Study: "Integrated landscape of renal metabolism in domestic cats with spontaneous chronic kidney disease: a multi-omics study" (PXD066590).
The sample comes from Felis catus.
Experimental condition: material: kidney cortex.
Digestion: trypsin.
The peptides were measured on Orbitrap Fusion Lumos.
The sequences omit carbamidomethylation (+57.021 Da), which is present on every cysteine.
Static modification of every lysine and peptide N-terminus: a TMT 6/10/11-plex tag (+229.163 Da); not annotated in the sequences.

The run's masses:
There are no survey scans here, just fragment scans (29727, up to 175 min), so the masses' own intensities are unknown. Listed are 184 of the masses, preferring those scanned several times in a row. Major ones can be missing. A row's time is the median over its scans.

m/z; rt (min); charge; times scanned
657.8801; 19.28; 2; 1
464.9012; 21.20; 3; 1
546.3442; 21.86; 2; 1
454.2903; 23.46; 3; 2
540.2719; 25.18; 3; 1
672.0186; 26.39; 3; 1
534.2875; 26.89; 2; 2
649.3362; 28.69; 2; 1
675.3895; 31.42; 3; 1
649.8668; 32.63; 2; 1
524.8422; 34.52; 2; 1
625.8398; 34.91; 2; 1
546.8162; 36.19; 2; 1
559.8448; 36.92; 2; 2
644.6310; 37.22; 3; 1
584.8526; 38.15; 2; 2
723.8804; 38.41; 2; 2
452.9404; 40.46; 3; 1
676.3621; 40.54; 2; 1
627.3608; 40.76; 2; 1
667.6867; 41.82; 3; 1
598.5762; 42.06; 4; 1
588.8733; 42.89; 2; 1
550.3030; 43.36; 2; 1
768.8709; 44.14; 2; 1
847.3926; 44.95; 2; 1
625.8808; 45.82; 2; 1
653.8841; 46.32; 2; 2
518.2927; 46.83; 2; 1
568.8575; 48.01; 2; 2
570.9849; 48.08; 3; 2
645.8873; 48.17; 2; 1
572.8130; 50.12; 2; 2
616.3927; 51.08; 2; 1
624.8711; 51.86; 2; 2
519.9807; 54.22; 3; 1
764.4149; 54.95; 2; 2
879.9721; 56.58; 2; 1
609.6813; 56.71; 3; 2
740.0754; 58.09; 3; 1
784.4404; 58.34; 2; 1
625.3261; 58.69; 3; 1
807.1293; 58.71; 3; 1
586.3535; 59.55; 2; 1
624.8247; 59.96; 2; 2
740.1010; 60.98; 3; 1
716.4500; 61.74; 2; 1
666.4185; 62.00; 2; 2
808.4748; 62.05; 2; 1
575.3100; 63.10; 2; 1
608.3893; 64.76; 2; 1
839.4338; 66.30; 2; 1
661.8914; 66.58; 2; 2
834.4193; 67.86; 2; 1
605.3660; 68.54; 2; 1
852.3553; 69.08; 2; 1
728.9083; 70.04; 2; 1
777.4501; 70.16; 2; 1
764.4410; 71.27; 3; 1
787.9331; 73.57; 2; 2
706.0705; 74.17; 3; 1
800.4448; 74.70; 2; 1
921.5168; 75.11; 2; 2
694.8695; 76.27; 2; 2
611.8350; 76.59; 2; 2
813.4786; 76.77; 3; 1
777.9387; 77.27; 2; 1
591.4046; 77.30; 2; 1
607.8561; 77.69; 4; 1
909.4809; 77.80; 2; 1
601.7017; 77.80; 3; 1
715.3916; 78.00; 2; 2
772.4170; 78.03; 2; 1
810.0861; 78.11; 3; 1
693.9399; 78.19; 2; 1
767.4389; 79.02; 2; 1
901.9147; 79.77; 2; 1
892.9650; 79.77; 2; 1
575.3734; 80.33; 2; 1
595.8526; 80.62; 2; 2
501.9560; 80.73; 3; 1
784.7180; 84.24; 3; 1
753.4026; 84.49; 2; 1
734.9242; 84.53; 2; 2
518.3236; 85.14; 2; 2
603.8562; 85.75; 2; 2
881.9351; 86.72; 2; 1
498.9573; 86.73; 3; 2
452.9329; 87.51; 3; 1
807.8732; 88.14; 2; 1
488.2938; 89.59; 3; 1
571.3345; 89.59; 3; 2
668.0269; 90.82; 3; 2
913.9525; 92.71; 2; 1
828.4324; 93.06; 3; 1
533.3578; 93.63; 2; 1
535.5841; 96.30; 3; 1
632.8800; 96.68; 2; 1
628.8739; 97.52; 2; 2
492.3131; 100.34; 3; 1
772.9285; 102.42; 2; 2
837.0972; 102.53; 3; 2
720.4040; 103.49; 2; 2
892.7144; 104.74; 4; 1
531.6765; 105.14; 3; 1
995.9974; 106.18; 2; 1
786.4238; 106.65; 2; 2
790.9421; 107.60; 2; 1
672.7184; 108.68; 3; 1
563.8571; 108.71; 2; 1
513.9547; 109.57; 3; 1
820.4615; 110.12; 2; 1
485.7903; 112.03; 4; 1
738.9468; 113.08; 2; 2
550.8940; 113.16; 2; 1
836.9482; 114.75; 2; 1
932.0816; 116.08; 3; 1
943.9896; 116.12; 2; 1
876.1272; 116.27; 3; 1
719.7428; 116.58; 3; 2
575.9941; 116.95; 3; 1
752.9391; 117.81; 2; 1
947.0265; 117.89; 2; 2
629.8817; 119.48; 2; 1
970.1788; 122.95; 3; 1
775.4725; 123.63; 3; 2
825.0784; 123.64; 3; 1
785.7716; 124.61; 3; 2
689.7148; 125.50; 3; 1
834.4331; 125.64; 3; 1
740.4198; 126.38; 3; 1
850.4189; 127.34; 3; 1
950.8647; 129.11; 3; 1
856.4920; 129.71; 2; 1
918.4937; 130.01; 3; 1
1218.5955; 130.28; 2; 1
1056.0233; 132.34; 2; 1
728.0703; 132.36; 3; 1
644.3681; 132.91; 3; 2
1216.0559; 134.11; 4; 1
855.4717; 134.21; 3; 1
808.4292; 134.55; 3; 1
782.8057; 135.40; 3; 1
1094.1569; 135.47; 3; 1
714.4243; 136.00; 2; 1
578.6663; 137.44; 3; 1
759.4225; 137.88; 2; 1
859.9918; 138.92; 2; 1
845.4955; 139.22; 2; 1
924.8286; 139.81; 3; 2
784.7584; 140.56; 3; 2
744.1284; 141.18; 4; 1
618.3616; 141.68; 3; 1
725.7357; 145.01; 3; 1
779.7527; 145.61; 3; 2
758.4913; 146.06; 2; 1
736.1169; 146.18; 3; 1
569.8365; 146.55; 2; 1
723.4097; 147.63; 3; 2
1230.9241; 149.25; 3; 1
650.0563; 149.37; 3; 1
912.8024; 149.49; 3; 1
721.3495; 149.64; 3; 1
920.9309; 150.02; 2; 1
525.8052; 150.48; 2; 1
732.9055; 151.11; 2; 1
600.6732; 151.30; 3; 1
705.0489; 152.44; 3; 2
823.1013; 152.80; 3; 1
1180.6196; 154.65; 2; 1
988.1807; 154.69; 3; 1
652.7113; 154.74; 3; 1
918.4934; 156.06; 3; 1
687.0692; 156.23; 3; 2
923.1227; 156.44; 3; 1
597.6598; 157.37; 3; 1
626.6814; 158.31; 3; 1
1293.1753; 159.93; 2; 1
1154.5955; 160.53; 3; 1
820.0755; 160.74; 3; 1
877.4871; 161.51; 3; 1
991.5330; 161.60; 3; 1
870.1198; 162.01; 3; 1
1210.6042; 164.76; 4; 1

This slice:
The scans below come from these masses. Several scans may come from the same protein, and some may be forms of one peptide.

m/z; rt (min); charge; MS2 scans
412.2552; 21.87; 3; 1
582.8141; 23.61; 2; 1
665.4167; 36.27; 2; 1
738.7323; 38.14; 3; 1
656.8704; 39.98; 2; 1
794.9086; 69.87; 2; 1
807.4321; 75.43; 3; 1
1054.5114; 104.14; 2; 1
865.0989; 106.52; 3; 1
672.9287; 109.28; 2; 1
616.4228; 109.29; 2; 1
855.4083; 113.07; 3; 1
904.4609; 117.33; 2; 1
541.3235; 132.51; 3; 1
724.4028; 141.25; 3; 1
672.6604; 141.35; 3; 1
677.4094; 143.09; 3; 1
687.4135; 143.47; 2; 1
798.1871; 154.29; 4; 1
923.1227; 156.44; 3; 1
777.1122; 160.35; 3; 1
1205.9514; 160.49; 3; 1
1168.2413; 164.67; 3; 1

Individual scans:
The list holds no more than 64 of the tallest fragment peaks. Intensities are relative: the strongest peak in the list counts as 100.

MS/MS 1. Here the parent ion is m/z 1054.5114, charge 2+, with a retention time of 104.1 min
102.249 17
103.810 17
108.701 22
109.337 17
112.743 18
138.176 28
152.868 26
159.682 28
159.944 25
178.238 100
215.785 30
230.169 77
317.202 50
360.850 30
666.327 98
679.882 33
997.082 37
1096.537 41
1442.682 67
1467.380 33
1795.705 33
Annotated peaks: 317.202 is b(1) +S, 666.327 is b(4) +AYD, 1096.537 is b(8), 1442.682 is b(11) +TMN, 230.169 is intact tag
Match: SAYDSTIETMNYSQIR, 0.90

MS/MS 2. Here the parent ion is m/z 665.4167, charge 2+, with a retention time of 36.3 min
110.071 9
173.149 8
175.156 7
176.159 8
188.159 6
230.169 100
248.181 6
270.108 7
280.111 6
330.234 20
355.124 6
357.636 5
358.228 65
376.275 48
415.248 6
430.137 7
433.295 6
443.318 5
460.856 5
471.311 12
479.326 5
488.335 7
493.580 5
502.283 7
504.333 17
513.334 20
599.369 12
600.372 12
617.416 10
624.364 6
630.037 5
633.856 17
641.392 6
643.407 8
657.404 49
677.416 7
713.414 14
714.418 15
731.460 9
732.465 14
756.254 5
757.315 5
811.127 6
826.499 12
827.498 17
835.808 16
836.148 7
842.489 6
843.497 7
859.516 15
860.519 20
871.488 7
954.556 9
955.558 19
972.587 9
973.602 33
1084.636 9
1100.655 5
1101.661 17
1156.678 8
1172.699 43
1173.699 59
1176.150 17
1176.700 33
Annotated peaks: 376.275 is y(1) +K, 504.333 is y(2) +Q, 617.416 is y(3) +L, 731.460 is y(4) +N, 859.516 is y(5) +Q, 358.228 is b(1) +Q, 471.311 is b(2) +I, 599.369 is b(3) +Q, 713.414 is b(4) +N, 826.499 is b(5) +L, 954.556 is b(6) +Q, 842.489 is y(5)-17, 330.234 is a(1), 443.318 is a(2), 230.169 is intact tag
Match: QIQNLQK, 0.99

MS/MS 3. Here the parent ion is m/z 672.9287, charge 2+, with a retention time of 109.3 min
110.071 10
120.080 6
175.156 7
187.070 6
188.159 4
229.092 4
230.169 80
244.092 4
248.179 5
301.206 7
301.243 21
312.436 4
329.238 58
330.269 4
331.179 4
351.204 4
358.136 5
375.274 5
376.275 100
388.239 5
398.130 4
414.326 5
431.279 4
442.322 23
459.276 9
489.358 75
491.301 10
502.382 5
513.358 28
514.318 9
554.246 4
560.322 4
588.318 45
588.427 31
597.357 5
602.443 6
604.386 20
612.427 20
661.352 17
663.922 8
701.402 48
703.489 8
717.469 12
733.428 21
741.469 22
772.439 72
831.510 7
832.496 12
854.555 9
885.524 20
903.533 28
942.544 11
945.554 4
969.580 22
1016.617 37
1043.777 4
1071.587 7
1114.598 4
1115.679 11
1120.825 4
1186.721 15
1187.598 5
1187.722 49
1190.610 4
Annotated peaks: 376.275 is y(1) +K, 489.358 is y(2) +L, 588.427 is y(3) +V, 717.469 is y(4) +E, 832.496 is y(5) +D, 903.533 is y(6) +A, 1016.617 is y(7) +L, 329.238 is b(1) +V, 442.322 is b(2) +L, 513.358 is b(3) +A, 969.580 is b(7), 885.524 is y(6)-18, 301.243 is a(1), 414.326 is a(2), 663.922 is prec-18^2, 187.070 is int AD, 230.169 is intact tag
Match: VLADEVLK, 0.55; VALDEVLK, 0.20
The order of two neighbouring residues is in doubt.

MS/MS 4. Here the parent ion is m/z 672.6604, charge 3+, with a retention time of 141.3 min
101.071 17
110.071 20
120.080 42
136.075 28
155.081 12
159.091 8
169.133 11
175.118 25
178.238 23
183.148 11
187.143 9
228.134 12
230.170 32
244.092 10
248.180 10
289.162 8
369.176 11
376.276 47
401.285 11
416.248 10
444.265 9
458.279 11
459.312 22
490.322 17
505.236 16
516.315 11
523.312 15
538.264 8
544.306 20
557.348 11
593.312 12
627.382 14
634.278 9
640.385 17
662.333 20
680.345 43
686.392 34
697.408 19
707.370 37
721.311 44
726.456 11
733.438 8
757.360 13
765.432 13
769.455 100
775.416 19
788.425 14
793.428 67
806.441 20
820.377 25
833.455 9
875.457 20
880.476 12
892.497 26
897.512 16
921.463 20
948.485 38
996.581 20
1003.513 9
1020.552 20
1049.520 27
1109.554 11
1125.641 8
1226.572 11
Annotated peaks: 175.118 is y(1) +R, 289.162 is y(3) +GG, 505.236 is y(5) +SE, 634.278 is y(6) +E, 721.311 is y(7) +S, 820.377 is y(8) +V, 416.248 is b(1) +W, 544.306 is b(2) +Q, 707.370 is b(3) +Y, 806.441 is b(4) +V, 921.463 is b(5) +D, 1049.520 is b(6) +Q, 788.425 is b(4)-18, 516.315 is a(2), 244.092 is int EGG, 101.071 is imm(Q), 120.080 is imm(F), 136.075 is imm(Y), 159.091 is imm(W), 230.170 is intact tag
Match: WQYVDQFVSESEGGR, 0.99

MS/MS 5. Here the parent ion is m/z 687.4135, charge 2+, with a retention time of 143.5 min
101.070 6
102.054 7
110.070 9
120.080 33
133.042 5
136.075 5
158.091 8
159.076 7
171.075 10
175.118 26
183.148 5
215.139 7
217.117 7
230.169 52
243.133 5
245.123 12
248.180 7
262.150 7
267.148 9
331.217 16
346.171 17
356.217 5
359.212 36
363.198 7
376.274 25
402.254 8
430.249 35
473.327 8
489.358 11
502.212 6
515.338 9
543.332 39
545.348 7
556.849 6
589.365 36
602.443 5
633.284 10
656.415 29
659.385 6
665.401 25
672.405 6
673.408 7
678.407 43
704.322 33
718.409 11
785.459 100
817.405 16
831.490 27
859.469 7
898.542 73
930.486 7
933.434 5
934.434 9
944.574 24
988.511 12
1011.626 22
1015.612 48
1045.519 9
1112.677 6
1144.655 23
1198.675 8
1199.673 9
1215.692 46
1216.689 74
Annotated peaks: 175.118 is y(1) +R, 262.150 is y(2) +S, 363.198 is y(3) +T, 589.365 is y(5) +LI, 718.409 is y(6) +E, 831.490 is y(7) +L, 944.574 is y(8) +I, 1015.612 is y(9) +A, 359.212 is b(1) +E, 430.249 is b(2) +A, 543.332 is b(3) +I, 656.415 is b(4) +L, 785.459 is b(5) +E, 898.542 is b(6) +L, 1011.626 is b(7) +I, 1112.677 is b(8) +T, 158.091 is y(1)-17, 245.123 is y(2)-17, 346.171 is y(3)-17, 331.217 is a(1), 402.254 is a(2), 515.338 is a(3), 678.407 is prec-18^2, 215.139 is int IT, 243.133 is int LE, 356.217 is int ILE, 102.054 is imm(E), 230.169 is intact tag
Match: EAILELITSR, 0.99

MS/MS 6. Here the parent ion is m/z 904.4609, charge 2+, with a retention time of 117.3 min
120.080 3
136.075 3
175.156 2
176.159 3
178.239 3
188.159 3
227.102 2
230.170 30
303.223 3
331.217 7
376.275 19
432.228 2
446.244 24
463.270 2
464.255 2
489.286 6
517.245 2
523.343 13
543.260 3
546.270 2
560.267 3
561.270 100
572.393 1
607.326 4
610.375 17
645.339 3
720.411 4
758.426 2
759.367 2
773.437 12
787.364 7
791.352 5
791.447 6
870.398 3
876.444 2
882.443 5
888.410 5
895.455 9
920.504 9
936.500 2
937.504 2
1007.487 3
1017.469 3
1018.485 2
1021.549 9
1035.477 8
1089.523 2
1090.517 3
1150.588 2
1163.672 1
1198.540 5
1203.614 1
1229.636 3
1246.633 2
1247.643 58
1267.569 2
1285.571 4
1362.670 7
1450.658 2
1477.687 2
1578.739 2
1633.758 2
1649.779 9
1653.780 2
Annotated peaks: 376.275 is y(1) +K, 523.343 is y(2) +F, 610.375 is y(3) +S, 773.437 is y(4) +Y, 920.504 is y(5) +F, 1021.549 is y(6) +T, 1150.588 is y(7) +E, 1247.643 is y(8) +P, 1362.670 is y(9) +D, 1477.687 is y(10) +D, 331.217 is b(1) +T, 446.244 is b(2) +D, 561.270 is b(3) +D, 787.364 is b(5) +PE, 888.410 is b(6) +T, 1035.477 is b(7) +F, 1198.540 is b(8) +Y, 1285.571 is b(9) +S, 1229.636 is y(8)-18, 543.260 is b(3)-18, 870.398 is b(6)-18, 1017.469 is b(7)-18, 1267.569 is b(9)-18, 303.223 is a(1), 759.367 is a(5), 1007.487 is a(7), 895.455 is prec-18^2, 227.102 is int PE, 120.080 is imm(F), 136.075 is imm(Y), 230.170 is intact tag
Match: TDDPETFYSFK, 0.99

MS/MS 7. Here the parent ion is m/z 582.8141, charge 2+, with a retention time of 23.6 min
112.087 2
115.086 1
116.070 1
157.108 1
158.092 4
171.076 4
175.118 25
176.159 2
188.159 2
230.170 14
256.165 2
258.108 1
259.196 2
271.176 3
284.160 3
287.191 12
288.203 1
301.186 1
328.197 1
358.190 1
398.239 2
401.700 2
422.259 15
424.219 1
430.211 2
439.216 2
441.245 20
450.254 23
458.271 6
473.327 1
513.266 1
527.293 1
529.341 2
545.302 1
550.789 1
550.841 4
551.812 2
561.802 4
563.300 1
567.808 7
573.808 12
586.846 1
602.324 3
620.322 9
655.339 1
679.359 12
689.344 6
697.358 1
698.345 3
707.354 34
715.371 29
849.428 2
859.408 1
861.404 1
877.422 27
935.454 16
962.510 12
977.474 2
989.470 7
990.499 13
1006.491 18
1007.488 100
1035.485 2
Annotated peaks: 175.118 is y(1) +R, 288.203 is y(2) +L, 458.271 is y(4) +P[+15.9949]G, 545.302 is y(5) +S, 602.324 is y(6) +G, 715.371 is y(7) +P[+15.9949], 358.190 is y(7)^2, 287.191 is b(1) +G, 450.254 is b(2) +Y, 563.300 is b(3) +P[+15.9949], 620.322 is b(4) +G, 707.354 is b(5) +S, 877.422 is b(7) +P[+15.9949]G, 990.499 is b(8) +L, 157.108 is y(1)-18, 158.092 is y(1)-17, 271.176 is y(2)-17, 328.197 is y(3)-17, 441.245 is y(4)-17, 527.293 is y(5)-18, 697.358 is y(7)-18, 698.345 is y(7)-17, 861.404 is y(8)-17, 689.344 is b(5)-18, 859.408 is b(7)-18, 259.196 is a(1), 422.259 is a(2), 679.359 is a(5), 849.428 is a(7), 962.510 is a(8), 573.808 is prec-18^2, 171.076 is int P[+15.9949]G, 258.108 is int P[+15.9949]GS, 284.160 is int P[+15.9949]GL, 112.087 is imm(R-17), 230.170 is intact tag
Match: GYP[+15.9949]GSP[+15.9949]GLR, 0.75

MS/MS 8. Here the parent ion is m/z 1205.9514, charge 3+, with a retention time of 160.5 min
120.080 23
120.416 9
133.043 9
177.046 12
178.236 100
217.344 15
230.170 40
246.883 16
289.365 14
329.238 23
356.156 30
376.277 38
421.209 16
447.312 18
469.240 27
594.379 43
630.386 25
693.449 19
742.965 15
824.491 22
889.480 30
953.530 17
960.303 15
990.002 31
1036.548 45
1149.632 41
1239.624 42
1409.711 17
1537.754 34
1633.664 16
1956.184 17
Annotated peaks: 376.277 is y(1) +K, 447.312 is y(2) +A, 594.379 is y(3) +F, 693.449 is y(4) +V, 824.491 is y(5) +M, 953.530 is y(6) +E, 1239.624 is y(9) +GND, 1409.711 is y(11) +GI, 990.002 is y(17)^2, 329.238 is b(1) +V, 630.386 is b(4) +PGF, 889.480 is b(6) +VC, 1036.548 is b(7) +F, 1149.632 is b(8) +I, 1537.754 is b(12), 356.156 is int PGSN, 469.240 is int PGSNI, 120.080 is imm(F), 133.043 is imm(C(cam)), 230.170 is intact tag
Match: VPGFVCFISADDVPGSNITGIGNDEMVFAK picked at isotope +1, 0.99

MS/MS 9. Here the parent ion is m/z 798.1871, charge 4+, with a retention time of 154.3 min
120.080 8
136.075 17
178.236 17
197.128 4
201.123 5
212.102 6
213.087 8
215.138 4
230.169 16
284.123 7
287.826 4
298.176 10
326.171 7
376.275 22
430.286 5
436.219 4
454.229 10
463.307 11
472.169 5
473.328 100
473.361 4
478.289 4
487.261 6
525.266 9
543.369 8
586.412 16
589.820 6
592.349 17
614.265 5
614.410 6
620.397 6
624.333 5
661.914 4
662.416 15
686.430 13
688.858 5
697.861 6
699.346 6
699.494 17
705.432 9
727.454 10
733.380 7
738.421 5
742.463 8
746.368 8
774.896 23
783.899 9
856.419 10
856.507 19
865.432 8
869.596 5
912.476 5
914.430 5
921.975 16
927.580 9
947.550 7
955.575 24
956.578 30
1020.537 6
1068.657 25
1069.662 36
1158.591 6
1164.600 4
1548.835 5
Annotated peaks: 376.275 is y(1) +K, 463.307 is y(2) +S, 592.349 is y(3) +E, 705.432 is y(4) +L, 589.820 is b(9)^2, 697.861 is b(11)^2 +SE, 733.380 is b(12)^2 +A, 783.899 is b(13)^2 +T, 865.432 is b(14)^2 +Y, 921.975 is b(15)^2 +L, 624.333 is b(10)-18^2, 688.858 is b(11)-18^2, 774.896 is b(13)-18^2, 856.419 is b(14)-18^2, 136.075 is imm(Y), 230.169 is intact tag
Match: EAVVHGLNESEATYLITSVELLESK, 0.90
Probable second peptide in the scan: VTIAQGGVLPNIQAVLLPK (3+), giving 430.286 is b(2), 473.328 is y(2), 543.369 is b(3), 586.412 is y(3), 614.410 is b(4), 699.494 is y(4), 742.463 is b(5), 856.507 is b(7), 869.596 is y(6), 955.575 is b(8), 1068.657 is b(9)

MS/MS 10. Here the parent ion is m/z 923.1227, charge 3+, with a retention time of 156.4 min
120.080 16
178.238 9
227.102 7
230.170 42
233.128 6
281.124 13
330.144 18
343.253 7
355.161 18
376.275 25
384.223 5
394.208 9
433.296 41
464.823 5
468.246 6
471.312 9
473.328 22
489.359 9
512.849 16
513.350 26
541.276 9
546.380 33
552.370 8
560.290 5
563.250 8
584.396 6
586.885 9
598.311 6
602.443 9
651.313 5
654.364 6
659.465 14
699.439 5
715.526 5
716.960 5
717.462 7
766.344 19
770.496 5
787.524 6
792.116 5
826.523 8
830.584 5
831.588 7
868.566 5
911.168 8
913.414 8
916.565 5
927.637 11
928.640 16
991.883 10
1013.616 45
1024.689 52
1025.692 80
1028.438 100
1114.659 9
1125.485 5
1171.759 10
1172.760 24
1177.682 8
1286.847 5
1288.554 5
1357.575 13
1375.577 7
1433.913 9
Annotated peaks: 376.275 is y(1) +K, 433.296 is y(2) +G, 546.380 is y(3) +I, 659.465 is y(4) +I, 787.524 is y(5) +Q, 916.565 is y(6) +E, 1013.616 is y(7) +P, 1114.659 is y(8) +T, 651.313 is b(3) +YEE, 766.344 is b(4) +D, 913.414 is b(5) +F, 1028.438 is b(6) +D, 1125.485 is b(7) +P, 1288.554 is b(8) +Y, 1375.577 is b(9) +S, 770.496 is y(5)-17, 1357.575 is b(9)-18, 355.161 is int PEQ, 468.246 is int PEQI, 120.080 is imm(F), 230.170 is intact tag
Match: YEEDFDPYSMFTPEQIIGK, 0.99
Probable second peptide in the scan: LQLLEPFDKWDGKDLEDLQILIK (4+), giving 471.312 is b(2), 489.359 is y(2), 584.396 is b(3), 602.443 is y(3), 715.526 is y(4), 826.523 is b(5)

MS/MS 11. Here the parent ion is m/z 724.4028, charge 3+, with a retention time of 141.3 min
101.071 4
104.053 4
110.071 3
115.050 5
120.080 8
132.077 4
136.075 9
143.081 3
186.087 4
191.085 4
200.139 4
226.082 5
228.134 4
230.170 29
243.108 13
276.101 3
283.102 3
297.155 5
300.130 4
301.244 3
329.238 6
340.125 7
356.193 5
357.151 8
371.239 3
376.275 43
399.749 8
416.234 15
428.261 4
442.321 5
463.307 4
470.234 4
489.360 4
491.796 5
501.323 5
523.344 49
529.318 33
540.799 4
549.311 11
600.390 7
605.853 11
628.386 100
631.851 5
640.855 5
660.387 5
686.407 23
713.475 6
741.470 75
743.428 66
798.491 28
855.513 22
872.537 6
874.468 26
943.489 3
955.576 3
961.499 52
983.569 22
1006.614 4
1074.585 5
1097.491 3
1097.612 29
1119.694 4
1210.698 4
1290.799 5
Annotated peaks: 376.275 is y(1) +K, 523.344 is y(2) +F, 686.407 is y(3) +Y, 743.428 is y(4) +G, 874.468 is y(5) +M, 961.499 is y(6) +S, 1074.585 is y(7) +I, 416.234 is b(2) +GE, 529.318 is b(3) +I, 628.386 is b(4) +V, 741.470 is b(5) +I, 798.491 is b(6) +G, 855.513 is b(7) +G, 983.569 is b(8) +Q, 1097.612 is b(9) +N, 1210.698 is b(10) +I, 943.489 is y(6)-18, 501.323 is a(3), 600.390 is a(4), 713.475 is a(5), 955.576 is a(8), 115.050 is int GG, 186.087 is int GQ, 200.139 is int NI-28, 228.134 is int NI, 243.108 is int QN, 276.101 is int SMG, 300.130 is int GQN, 356.193 is int QNI, 357.151 is int GGQN, 101.071 is imm(Q), 104.053 is imm(M), 120.080 is imm(F), 136.075 is imm(Y), 230.170 is intact tag
Match: GEIVIGGQNISMGYFK, 0.99

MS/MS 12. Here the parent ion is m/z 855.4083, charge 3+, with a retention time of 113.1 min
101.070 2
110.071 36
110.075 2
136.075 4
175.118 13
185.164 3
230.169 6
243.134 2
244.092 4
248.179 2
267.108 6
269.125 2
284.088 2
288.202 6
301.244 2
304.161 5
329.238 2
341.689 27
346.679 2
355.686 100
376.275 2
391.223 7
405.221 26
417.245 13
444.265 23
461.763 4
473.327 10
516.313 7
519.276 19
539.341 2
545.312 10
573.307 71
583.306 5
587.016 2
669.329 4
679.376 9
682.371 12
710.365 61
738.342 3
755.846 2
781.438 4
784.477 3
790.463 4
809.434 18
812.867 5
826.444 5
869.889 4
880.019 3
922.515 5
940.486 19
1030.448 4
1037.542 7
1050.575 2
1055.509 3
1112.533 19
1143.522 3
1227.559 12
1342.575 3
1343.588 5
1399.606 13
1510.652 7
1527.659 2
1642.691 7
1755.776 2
Annotated peaks: 175.118 is y(1) +R, 304.161 is y(2) +E, 417.245 is y(3) +I, 516.313 is y(4) +V, 679.376 is y(5) +Y, 826.444 is y(6) +F, 940.486 is y(7) +N, 1055.509 is y(8) +D, 1112.533 is y(9) +G, 1227.559 is y(10) +D, 1399.606 is y(12) +GD, 1527.659 is y(13) +Q, 1642.691 is y(14) +D, 1755.776 is y(15) +I, 329.238 is b(1) +V, 444.265 is b(2) +D, 573.307 is b(3) +E, 710.365 is b(4) +H, 355.686 is b(4)^2, 809.434 is b(5) +V, 405.221 is b(5)^2, 922.515 is b(6) +I, 461.763 is b(6)^2, 1037.542 is b(7) +D, 519.276 is b(7)^2, 583.306 is b(8)^2 +Q, 669.329 is b(10)^2 +GD, 812.867 is b(13)^2 +DGD, 869.889 is b(14)^2 +N, 1510.652 is y(13)-17, 346.679 is b(4)-18^2, 301.244 is a(1), 545.312 is a(3), 682.371 is a(4), 781.438 is a(5), 243.134 is int IE, 244.092 is int DQ, 267.108 is int EH, 101.070 is imm(Q), 110.071 is imm(H), 136.075 is imm(Y), 230.169 is intact tag
Match: VDEHVIDQGDDGDNFYVIER, 0.99

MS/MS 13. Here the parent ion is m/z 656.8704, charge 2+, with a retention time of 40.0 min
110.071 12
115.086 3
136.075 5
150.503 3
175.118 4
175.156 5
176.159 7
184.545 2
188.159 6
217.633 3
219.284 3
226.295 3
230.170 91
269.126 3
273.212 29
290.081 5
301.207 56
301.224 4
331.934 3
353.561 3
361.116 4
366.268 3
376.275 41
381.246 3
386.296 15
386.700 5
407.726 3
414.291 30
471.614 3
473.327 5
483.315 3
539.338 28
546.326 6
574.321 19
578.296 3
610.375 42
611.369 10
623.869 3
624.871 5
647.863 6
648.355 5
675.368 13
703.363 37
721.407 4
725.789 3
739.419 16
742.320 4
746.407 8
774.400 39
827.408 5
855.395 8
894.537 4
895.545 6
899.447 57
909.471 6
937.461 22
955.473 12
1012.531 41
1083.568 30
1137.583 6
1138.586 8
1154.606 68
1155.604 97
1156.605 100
Annotated peaks: 376.275 is y(1) +K, 539.338 is y(2) +Y, 610.375 is y(3) +A, 739.419 is y(4) +E, 899.447 is y(5) +C, 1012.531 is y(6) +I, 301.207 is b(1) +A, 414.291 is b(2) +I, 574.321 is b(3) +C, 703.363 is b(4) +E, 774.400 is b(5) +A, 937.461 is b(6) +Y, 721.407 is y(4)-18, 273.212 is a(1), 386.296 is a(2), 546.326 is a(3), 675.368 is a(4), 746.407 is a(5), 909.471 is a(6), 647.863 is prec-18^2, 648.355 is prec-17^2, 290.081 is int CE, 361.116 is int CEA, 136.075 is imm(Y), 230.170 is intact tag
Match: AICEAYK, 0.99

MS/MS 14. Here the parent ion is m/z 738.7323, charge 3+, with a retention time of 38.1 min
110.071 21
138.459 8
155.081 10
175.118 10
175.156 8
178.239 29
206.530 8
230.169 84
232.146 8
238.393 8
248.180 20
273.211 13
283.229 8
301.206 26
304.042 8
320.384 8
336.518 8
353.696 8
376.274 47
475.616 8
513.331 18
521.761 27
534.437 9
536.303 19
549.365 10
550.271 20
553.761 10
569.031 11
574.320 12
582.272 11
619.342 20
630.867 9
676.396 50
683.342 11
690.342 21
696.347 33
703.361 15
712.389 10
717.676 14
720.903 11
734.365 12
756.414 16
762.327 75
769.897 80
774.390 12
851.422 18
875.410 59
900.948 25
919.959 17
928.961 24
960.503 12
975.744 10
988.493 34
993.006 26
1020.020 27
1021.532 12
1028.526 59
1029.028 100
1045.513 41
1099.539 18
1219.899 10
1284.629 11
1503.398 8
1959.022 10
Against scan 13, the neutral mass is about 901.45 Da heavier. Shared peaks include scan 13's b(1), b(3), b(4) and y(1).
Annotated peaks: 376.274 is y(1) +K, 513.331 is y(2) +H, 676.396 is y(3) +Y, 756.414 is y(8)^2, 900.948 is y(10)^2 +CE, 301.206 is b(1) +A, 574.320 is b(3) +IC, 703.361 is b(4) +E, 712.389 is b(8)^2, 769.897 is b(9)^2 +D, 851.422 is b(10)^2 +Y, 919.959 is b(11)^2 +H, 273.211 is a(1), 110.071 is imm(H), 230.169 is intact tag
Match: AICEAYKEDYHK, 0.99

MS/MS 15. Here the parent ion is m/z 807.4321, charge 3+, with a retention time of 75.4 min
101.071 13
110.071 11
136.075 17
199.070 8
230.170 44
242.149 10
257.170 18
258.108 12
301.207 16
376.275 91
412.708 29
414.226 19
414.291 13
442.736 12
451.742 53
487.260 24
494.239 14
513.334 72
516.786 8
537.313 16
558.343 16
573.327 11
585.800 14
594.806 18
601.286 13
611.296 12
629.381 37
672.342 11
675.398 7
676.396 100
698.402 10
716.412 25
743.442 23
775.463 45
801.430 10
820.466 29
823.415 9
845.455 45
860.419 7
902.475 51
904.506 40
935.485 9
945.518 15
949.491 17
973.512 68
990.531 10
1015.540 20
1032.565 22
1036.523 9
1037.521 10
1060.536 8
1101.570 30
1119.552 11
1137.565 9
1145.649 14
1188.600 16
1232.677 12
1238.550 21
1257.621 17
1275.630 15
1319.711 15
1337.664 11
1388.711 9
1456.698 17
Annotated peaks: 376.275 is y(1) +K, 513.334 is y(2) +H, 257.170 is y(2)^2, 676.396 is y(3) +Y, 775.463 is y(4) +V, 904.506 is y(5) +E, 1032.565 is y(6) +Q, 516.786 is y(6)^2, 1145.649 is y(7) +L, 573.327 is y(7)^2, 1232.677 is y(8) +S, 1319.711 is y(9) +S, 1060.536 is y(18)^2, 301.207 is b(1) +A, 414.291 is b(2) +I, 558.343 is b(4) +GS, 629.381 is b(5) +A, 716.412 is b(6) +S, 845.455 is b(7) +E, 902.475 is b(8) +G, 973.512 is b(9) +A, 1101.570 is b(10) +Q, 1188.600 is b(11) +S, 1275.630 is b(12) +S, 1388.711 is b(13) +L, 1015.540 is y(6)-17, 698.402 is b(6)-18, 1257.621 is b(12)-18, 945.518 is a(9), 801.430 is prec-18^3, 242.149 is int LQ, 258.108 is int QE, 101.071 is imm(Q), 110.071 is imm(H), 136.075 is imm(Y), 230.170 is intact tag
Match: AIGSASEGAQSSLQEVYHK, 0.99

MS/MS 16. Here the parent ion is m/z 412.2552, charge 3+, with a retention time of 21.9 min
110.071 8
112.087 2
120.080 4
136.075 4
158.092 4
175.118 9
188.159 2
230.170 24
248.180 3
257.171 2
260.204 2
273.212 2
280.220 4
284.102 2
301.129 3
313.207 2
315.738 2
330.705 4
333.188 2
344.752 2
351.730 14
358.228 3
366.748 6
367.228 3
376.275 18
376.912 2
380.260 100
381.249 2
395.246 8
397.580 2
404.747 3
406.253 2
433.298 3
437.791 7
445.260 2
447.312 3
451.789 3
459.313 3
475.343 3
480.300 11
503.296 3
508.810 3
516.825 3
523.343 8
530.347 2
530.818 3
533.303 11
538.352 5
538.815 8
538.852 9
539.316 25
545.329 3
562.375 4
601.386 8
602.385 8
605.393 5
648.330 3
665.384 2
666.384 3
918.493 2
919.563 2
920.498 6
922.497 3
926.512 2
Annotated peaks: 175.118 is y(1) +R, 333.188 is y(3) +GT, 533.303 is y(5) +SL, 648.330 is y(6) +D, 351.730 is b(2)^2 +KD, 395.246 is b(3)^2 +S, 451.789 is b(4)^2 +L, 480.300 is b(5)^2 +G, 530.818 is b(6)^2 +T, 158.092 is y(1)-17, 406.253 is prec-18^3, 112.087 is imm(R-17), 230.170 is intact tag
Match: KDSLGTR, 0.99

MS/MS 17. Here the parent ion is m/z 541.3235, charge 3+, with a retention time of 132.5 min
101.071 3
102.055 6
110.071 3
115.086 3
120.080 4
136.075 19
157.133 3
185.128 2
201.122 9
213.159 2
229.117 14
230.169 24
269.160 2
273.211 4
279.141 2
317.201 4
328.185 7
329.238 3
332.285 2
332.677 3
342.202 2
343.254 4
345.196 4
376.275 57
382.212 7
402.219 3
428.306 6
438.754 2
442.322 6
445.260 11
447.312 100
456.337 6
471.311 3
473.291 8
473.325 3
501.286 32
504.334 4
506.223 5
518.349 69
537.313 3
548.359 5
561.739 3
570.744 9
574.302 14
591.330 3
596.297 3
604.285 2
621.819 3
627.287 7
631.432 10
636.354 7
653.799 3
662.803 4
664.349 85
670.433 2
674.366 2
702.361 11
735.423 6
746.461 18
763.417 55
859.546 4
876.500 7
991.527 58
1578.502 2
Annotated peaks: 376.275 is y(1) +K, 447.312 is y(2) +A, 518.349 is y(3) +A, 631.432 is y(4) +L, 746.461 is y(5) +D, 859.546 is y(6) +L, 345.196 is b(1) +D, 402.219 is b(2) +G, 501.286 is b(3) +V, 664.349 is b(4) +Y, 763.417 is b(5) +V, 876.500 is b(6) +L, 991.527 is b(7) +D, 317.201 is a(1), 473.291 is a(3), 636.354 is a(4), 735.423 is a(5), 157.133 is int LA-28, 185.128 is int LA, 201.122 is int LD-28, 213.159 is int VL, 229.117 is int LD, 328.185 is int VLD, 342.202 is int LDL, 136.075 is imm(Y), 230.169 is intact tag
Match: DGVYVLDLAAK, 0.99

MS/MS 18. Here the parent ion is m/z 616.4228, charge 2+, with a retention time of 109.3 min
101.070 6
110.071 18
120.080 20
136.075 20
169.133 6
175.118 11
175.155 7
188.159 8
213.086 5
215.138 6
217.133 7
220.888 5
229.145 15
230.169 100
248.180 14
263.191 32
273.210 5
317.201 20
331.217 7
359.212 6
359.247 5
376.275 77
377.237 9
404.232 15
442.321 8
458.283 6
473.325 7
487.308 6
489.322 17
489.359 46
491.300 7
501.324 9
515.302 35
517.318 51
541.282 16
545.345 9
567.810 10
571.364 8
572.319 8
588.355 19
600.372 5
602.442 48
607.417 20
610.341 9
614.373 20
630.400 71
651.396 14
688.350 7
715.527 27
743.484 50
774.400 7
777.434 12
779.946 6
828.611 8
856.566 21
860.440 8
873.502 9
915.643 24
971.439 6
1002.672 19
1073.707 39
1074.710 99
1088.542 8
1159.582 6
Annotated peaks: 376.275 is y(1) +K, 489.359 is y(2) +L, 602.442 is y(3) +I, 715.527 is y(4) +I, 828.611 is y(5) +L, 915.643 is y(6) +S, 317.201 is b(1) +S, 404.232 is b(2) +S, 517.318 is b(3) +L, 630.400 is b(4) +I, 743.484 is b(5) +I, 856.566 is b(6) +L, 359.247 is y(1)-17, 489.322 is a(3), 607.417 is prec-18^2, 230.169 is intact tag
Match: SSLIILK, 0.80; SSILIIK, 0.10
These differ only by I and L, which have the same mass.

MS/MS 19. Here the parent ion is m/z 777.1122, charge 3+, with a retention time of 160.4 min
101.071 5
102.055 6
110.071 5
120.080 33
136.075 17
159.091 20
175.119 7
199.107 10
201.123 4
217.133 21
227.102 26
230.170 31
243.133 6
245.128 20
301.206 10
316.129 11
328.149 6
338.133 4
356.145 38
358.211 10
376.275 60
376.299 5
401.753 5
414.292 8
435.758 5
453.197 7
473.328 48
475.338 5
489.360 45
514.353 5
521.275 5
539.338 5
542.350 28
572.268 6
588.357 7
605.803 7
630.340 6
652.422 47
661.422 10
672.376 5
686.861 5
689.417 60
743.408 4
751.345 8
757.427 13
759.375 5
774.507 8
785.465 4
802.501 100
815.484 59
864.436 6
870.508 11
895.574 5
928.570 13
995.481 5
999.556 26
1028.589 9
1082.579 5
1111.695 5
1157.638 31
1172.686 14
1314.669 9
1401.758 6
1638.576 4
Annotated peaks: 376.275 is y(1) +K, 489.360 is y(2) +L, 652.422 is y(3) +Y, 815.484 is y(4) +Y, 928.570 is y(5) +L, 1172.686 is y(7) +PF, 301.206 is b(1) +A, 414.292 is b(2) +I, 542.350 is b(3) +Q, 689.417 is b(4) +F, 802.501 is b(5) +L, 1028.589 is b(7) +PE, 1157.638 is b(8) +E, 1401.758 is b(10) +PF, 514.353 is a(3), 661.422 is a(4), 774.507 is a(5), 199.107 is int PE-28, 217.133 is int PF-28, 227.102 is int PE, 245.128 is int PF, 338.133 is int PEE-18, 356.145 is int PEE, 358.211 is int FLP, 453.197 is int PEEP, 521.275 is int PFLY, 101.071 is imm(Q), 102.055 is imm(E), 120.080 is imm(F), 136.075 is imm(Y), 230.170 is intact tag
Match: AIQFLPEEPFLYYLK, 0.99

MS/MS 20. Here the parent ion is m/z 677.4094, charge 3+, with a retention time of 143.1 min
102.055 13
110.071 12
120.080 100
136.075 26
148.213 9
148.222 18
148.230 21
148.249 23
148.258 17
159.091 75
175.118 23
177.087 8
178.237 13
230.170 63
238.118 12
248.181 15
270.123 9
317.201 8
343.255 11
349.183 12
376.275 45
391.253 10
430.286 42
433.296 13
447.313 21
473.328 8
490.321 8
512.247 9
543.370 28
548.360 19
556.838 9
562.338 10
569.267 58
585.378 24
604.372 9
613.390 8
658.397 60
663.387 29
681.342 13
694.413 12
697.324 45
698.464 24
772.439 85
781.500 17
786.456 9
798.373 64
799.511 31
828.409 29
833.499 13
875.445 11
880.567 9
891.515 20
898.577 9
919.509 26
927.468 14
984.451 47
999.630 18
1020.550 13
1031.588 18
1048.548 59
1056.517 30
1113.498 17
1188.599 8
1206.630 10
Annotated peaks: 376.275 is y(1) +K, 447.313 is y(2) +A, 548.360 is y(3) +T, 663.387 is y(4) +D, 833.499 is y(6) +GI, 1031.588 is y(8) +PT, 343.255 is b(1) +I, 585.378 is b(3) +LE, 698.464 is b(4) +I, 799.511 is b(5) +T, 898.577 is b(6) +V, 999.630 is b(7) +T, 430.286 is y(2)-17, 781.500 is b(5)-18, 880.567 is b(6)-18, 102.055 is imm(E), 230.170 is intact tag
Match: ILEITVTPTGIDTAK, 0.99

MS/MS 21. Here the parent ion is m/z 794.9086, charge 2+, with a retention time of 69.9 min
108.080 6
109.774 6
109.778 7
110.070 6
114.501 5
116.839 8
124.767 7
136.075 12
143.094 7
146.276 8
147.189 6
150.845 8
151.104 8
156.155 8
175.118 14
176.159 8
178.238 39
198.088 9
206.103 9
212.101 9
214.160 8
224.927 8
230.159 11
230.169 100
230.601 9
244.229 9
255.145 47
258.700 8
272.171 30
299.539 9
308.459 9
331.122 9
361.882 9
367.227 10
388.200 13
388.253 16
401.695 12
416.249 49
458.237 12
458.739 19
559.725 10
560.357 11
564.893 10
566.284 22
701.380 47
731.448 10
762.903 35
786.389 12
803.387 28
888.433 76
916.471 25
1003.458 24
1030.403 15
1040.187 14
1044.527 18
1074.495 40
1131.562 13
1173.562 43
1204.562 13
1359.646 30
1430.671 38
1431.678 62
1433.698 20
Annotated peaks: 175.118 is y(1) +R, 272.171 is y(2) +P, 888.433 is y(7), 1003.458 is y(8) +D, 1074.495 is y(9) +A, 1173.562 is y(10) +V, 416.249 is b(1) +W, 701.380 is b(4) +VAD, 916.471 is b(6) +QS, 1044.527 is b(7) +Q, 1204.562 is b(8) +C, 255.145 is y(2)-17, 388.253 is a(1), 786.389 is prec-17^2, 331.122 is int DQS, 230.169 is intact tag
Match: WVADQSQCLPR, 0.99

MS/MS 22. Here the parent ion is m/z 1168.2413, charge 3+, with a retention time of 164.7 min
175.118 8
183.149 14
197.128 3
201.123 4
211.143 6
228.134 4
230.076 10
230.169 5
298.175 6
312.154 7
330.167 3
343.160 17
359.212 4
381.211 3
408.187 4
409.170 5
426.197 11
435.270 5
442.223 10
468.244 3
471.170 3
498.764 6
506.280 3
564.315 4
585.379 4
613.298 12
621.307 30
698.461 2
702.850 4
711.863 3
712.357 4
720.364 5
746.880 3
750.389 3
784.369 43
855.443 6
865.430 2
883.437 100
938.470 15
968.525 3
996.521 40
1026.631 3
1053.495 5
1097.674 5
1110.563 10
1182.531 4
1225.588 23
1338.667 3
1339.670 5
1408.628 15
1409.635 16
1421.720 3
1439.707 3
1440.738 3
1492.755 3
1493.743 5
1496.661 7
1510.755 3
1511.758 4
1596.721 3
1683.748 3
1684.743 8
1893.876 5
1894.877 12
Annotated peaks: 175.118 is y(1) +R, 435.270 is y(3) +FL, 564.315 is y(4) +E, 750.389 is y(5) +W, 938.470 is y(7) +ST, 1053.495 is y(8) +D, 1182.531 is y(9) +E, 1408.628 is y(11) +PE, 1596.721 is y(13) +TS, 1683.748 is y(14) +S, 1893.876 is y(16) +PI, 359.212 is b(1) +E, 506.280 is b(2) +F, 621.307 is b(3) +D, 784.369 is b(4) +Y, 883.437 is b(5) +V, 996.521 is b(6) +I, 1110.563 is b(7) +N, 1225.588 is b(8) +D, 1338.667 is b(9) +L, 1439.707 is b(10) +T, 1510.755 is b(11) +A, 865.430 is b(5)-18, 1421.720 is b(10)-18, 1492.755 is b(11)-18, 1493.743 is b(11)-17, 855.443 is a(5), 968.525 is a(6), 183.149 is int PI-28, 197.128 is int VP, 201.123 is int IS, 211.143 is int PI, 228.134 is int IN, 230.076 is int ND, 298.175 is int PIS, 312.154 is int DLT-18, 330.167 is int DLT, 343.160 is int IND, 471.170 is int PEED, 230.169 is intact tag, 1339.670 is b(9)+i, 1409.635 is y(11)+i, 1511.758 is b(11)+i, 1894.877 is y(16)+i
Match: EFDYVINDLTAVPISTSPEEDSTWEFLR, 0.99

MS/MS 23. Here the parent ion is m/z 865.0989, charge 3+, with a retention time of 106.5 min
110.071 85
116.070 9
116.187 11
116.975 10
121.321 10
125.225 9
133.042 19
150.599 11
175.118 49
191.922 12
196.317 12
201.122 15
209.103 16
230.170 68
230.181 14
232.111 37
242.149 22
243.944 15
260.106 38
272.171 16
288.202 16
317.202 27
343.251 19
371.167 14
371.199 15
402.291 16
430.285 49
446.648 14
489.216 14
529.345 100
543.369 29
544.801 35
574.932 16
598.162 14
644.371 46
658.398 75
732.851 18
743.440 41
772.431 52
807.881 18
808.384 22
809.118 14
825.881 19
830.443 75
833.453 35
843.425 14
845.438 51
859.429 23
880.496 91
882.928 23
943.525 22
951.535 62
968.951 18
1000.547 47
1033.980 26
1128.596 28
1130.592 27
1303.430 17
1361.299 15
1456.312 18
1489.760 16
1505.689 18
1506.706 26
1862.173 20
Annotated peaks: 175.118 is y(1) +R, 288.202 is y(2) +L, 529.345 is y(4) +LQ, 644.371 is y(5) +D, 743.440 is y(6) +V, 880.496 is y(7) +H, 951.535 is y(8) +A, 544.801 is y(9)^2 +H, 732.851 is y(12)^2 +CTD, 825.881 is y(14)^2 +GE, 317.202 is b(1) +S, 430.285 is b(2) +L, 543.369 is b(3) +L, 658.398 is b(4) +N[+0.9840], 830.443 is b(6) +GD, 943.525 is b(7) +I, 1000.547 is b(8) +G, 1505.689 is b(12), 402.291 is a(2), 859.429 is prec-17^3, 209.103 is int HA, 242.149 is int LQ, 110.071 is imm(H), 133.042 is imm(C(cam)), 230.170 is intact tag
Match: SLLN[+0.9840]GDIGECTDHAHVDLQLR, 0.99

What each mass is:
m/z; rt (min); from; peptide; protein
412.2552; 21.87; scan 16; KDSLGTR; ACSL4
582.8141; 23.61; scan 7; GYP[+15.9949]GSP[+15.9949]GLR (uncertain); COL4A1, if the peptide is right
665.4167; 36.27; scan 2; QIQNLQK; PRKAR1A
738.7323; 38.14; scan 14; AICEAYKEDYHK; ANXA6
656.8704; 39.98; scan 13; AICEAYK; ANXA6
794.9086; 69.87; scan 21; WVADQSQCLPR; H6PD
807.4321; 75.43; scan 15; AIGSASEGAQSSLQEVYHK; PSMA5
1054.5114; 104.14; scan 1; SAYDSTIETMNYSQIR; ACLY
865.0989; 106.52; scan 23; SLLN[+0.9840]GDIGECTDHAHVDLQLR; KNG1
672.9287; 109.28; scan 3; VLADEVLK (uncertain); -
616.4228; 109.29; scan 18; SSLIILK (I or L uncertain); PSMA5
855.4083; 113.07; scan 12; VDEHVIDQGDDGDNFYVIER; PRKAR2A
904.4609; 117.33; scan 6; TDDPETFYSFK; KNG1
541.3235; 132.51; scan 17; DGVYVLDLAAK; ACLY
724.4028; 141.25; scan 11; GEIVIGGQNISMGYFK; ACSL4
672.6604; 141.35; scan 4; WQYVDQFVSESEGGR; USH1C
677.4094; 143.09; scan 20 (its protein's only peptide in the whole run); ILEITVTPTGIDTAK; DDX52 (rests on one peptide)
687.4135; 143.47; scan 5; EAILELITSR; ANXA6
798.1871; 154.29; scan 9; EAVVHGLNESEATYLITSVELLESK; ACSL4
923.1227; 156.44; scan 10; YEEDFDPYSMFTPEQIIGK; USH1C
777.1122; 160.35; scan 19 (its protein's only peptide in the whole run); AIQFLPEEPFLYYLK; RMDN2 (rests on one peptide)
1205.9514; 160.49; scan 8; VPGFVCFISADDVPGSNITGIGNDEMVFAK picked at isotope +1; XDH
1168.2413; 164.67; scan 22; EFDYVINDLTAVPISTSPEEDSTWEFLR; SMS

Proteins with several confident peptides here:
- Scans 1 and 17: 2 peptides of ATP-citrate synthase (ACLY, A0ABI8A244). These scans cover residues 224-234 and 591-606 of its 1115 residues.
- Scans 4 and 10: 2 peptides of PDZ domain-containing protein (USH1C, A0ABI7XVH8). These scans cover residues 182-196 and 490-508 of its 608 residues.
- Scans 5, 13 and 14: 3 peptides of Annexin (ANXA6, A0ABI7Y8N5). These scans cover residues 108-117 and 539-550 of its 734 residues.
- Scans 6 and 23: 2 peptides of Cystatin kininogen-type domain-containing protein (KNG1, A0ABI7ZEX4). These scans cover residues 65-75 and 220-240 of its 644 residues.
- Scans 9, 11 and 16: 3 peptides of long-chain-fatty-acid--CoA ligase (ACSL4, A0ABI7XE63). These scans cover residues 93-99, 187-211 and 517-532 of its 745 residues.
- Scans 15 and 18: 2 peptides of Proteasome subunit alpha type (PSMA5, A0ABI7ZSV0). These scans cover residues 169-187 and 197-203 of its 241 residues.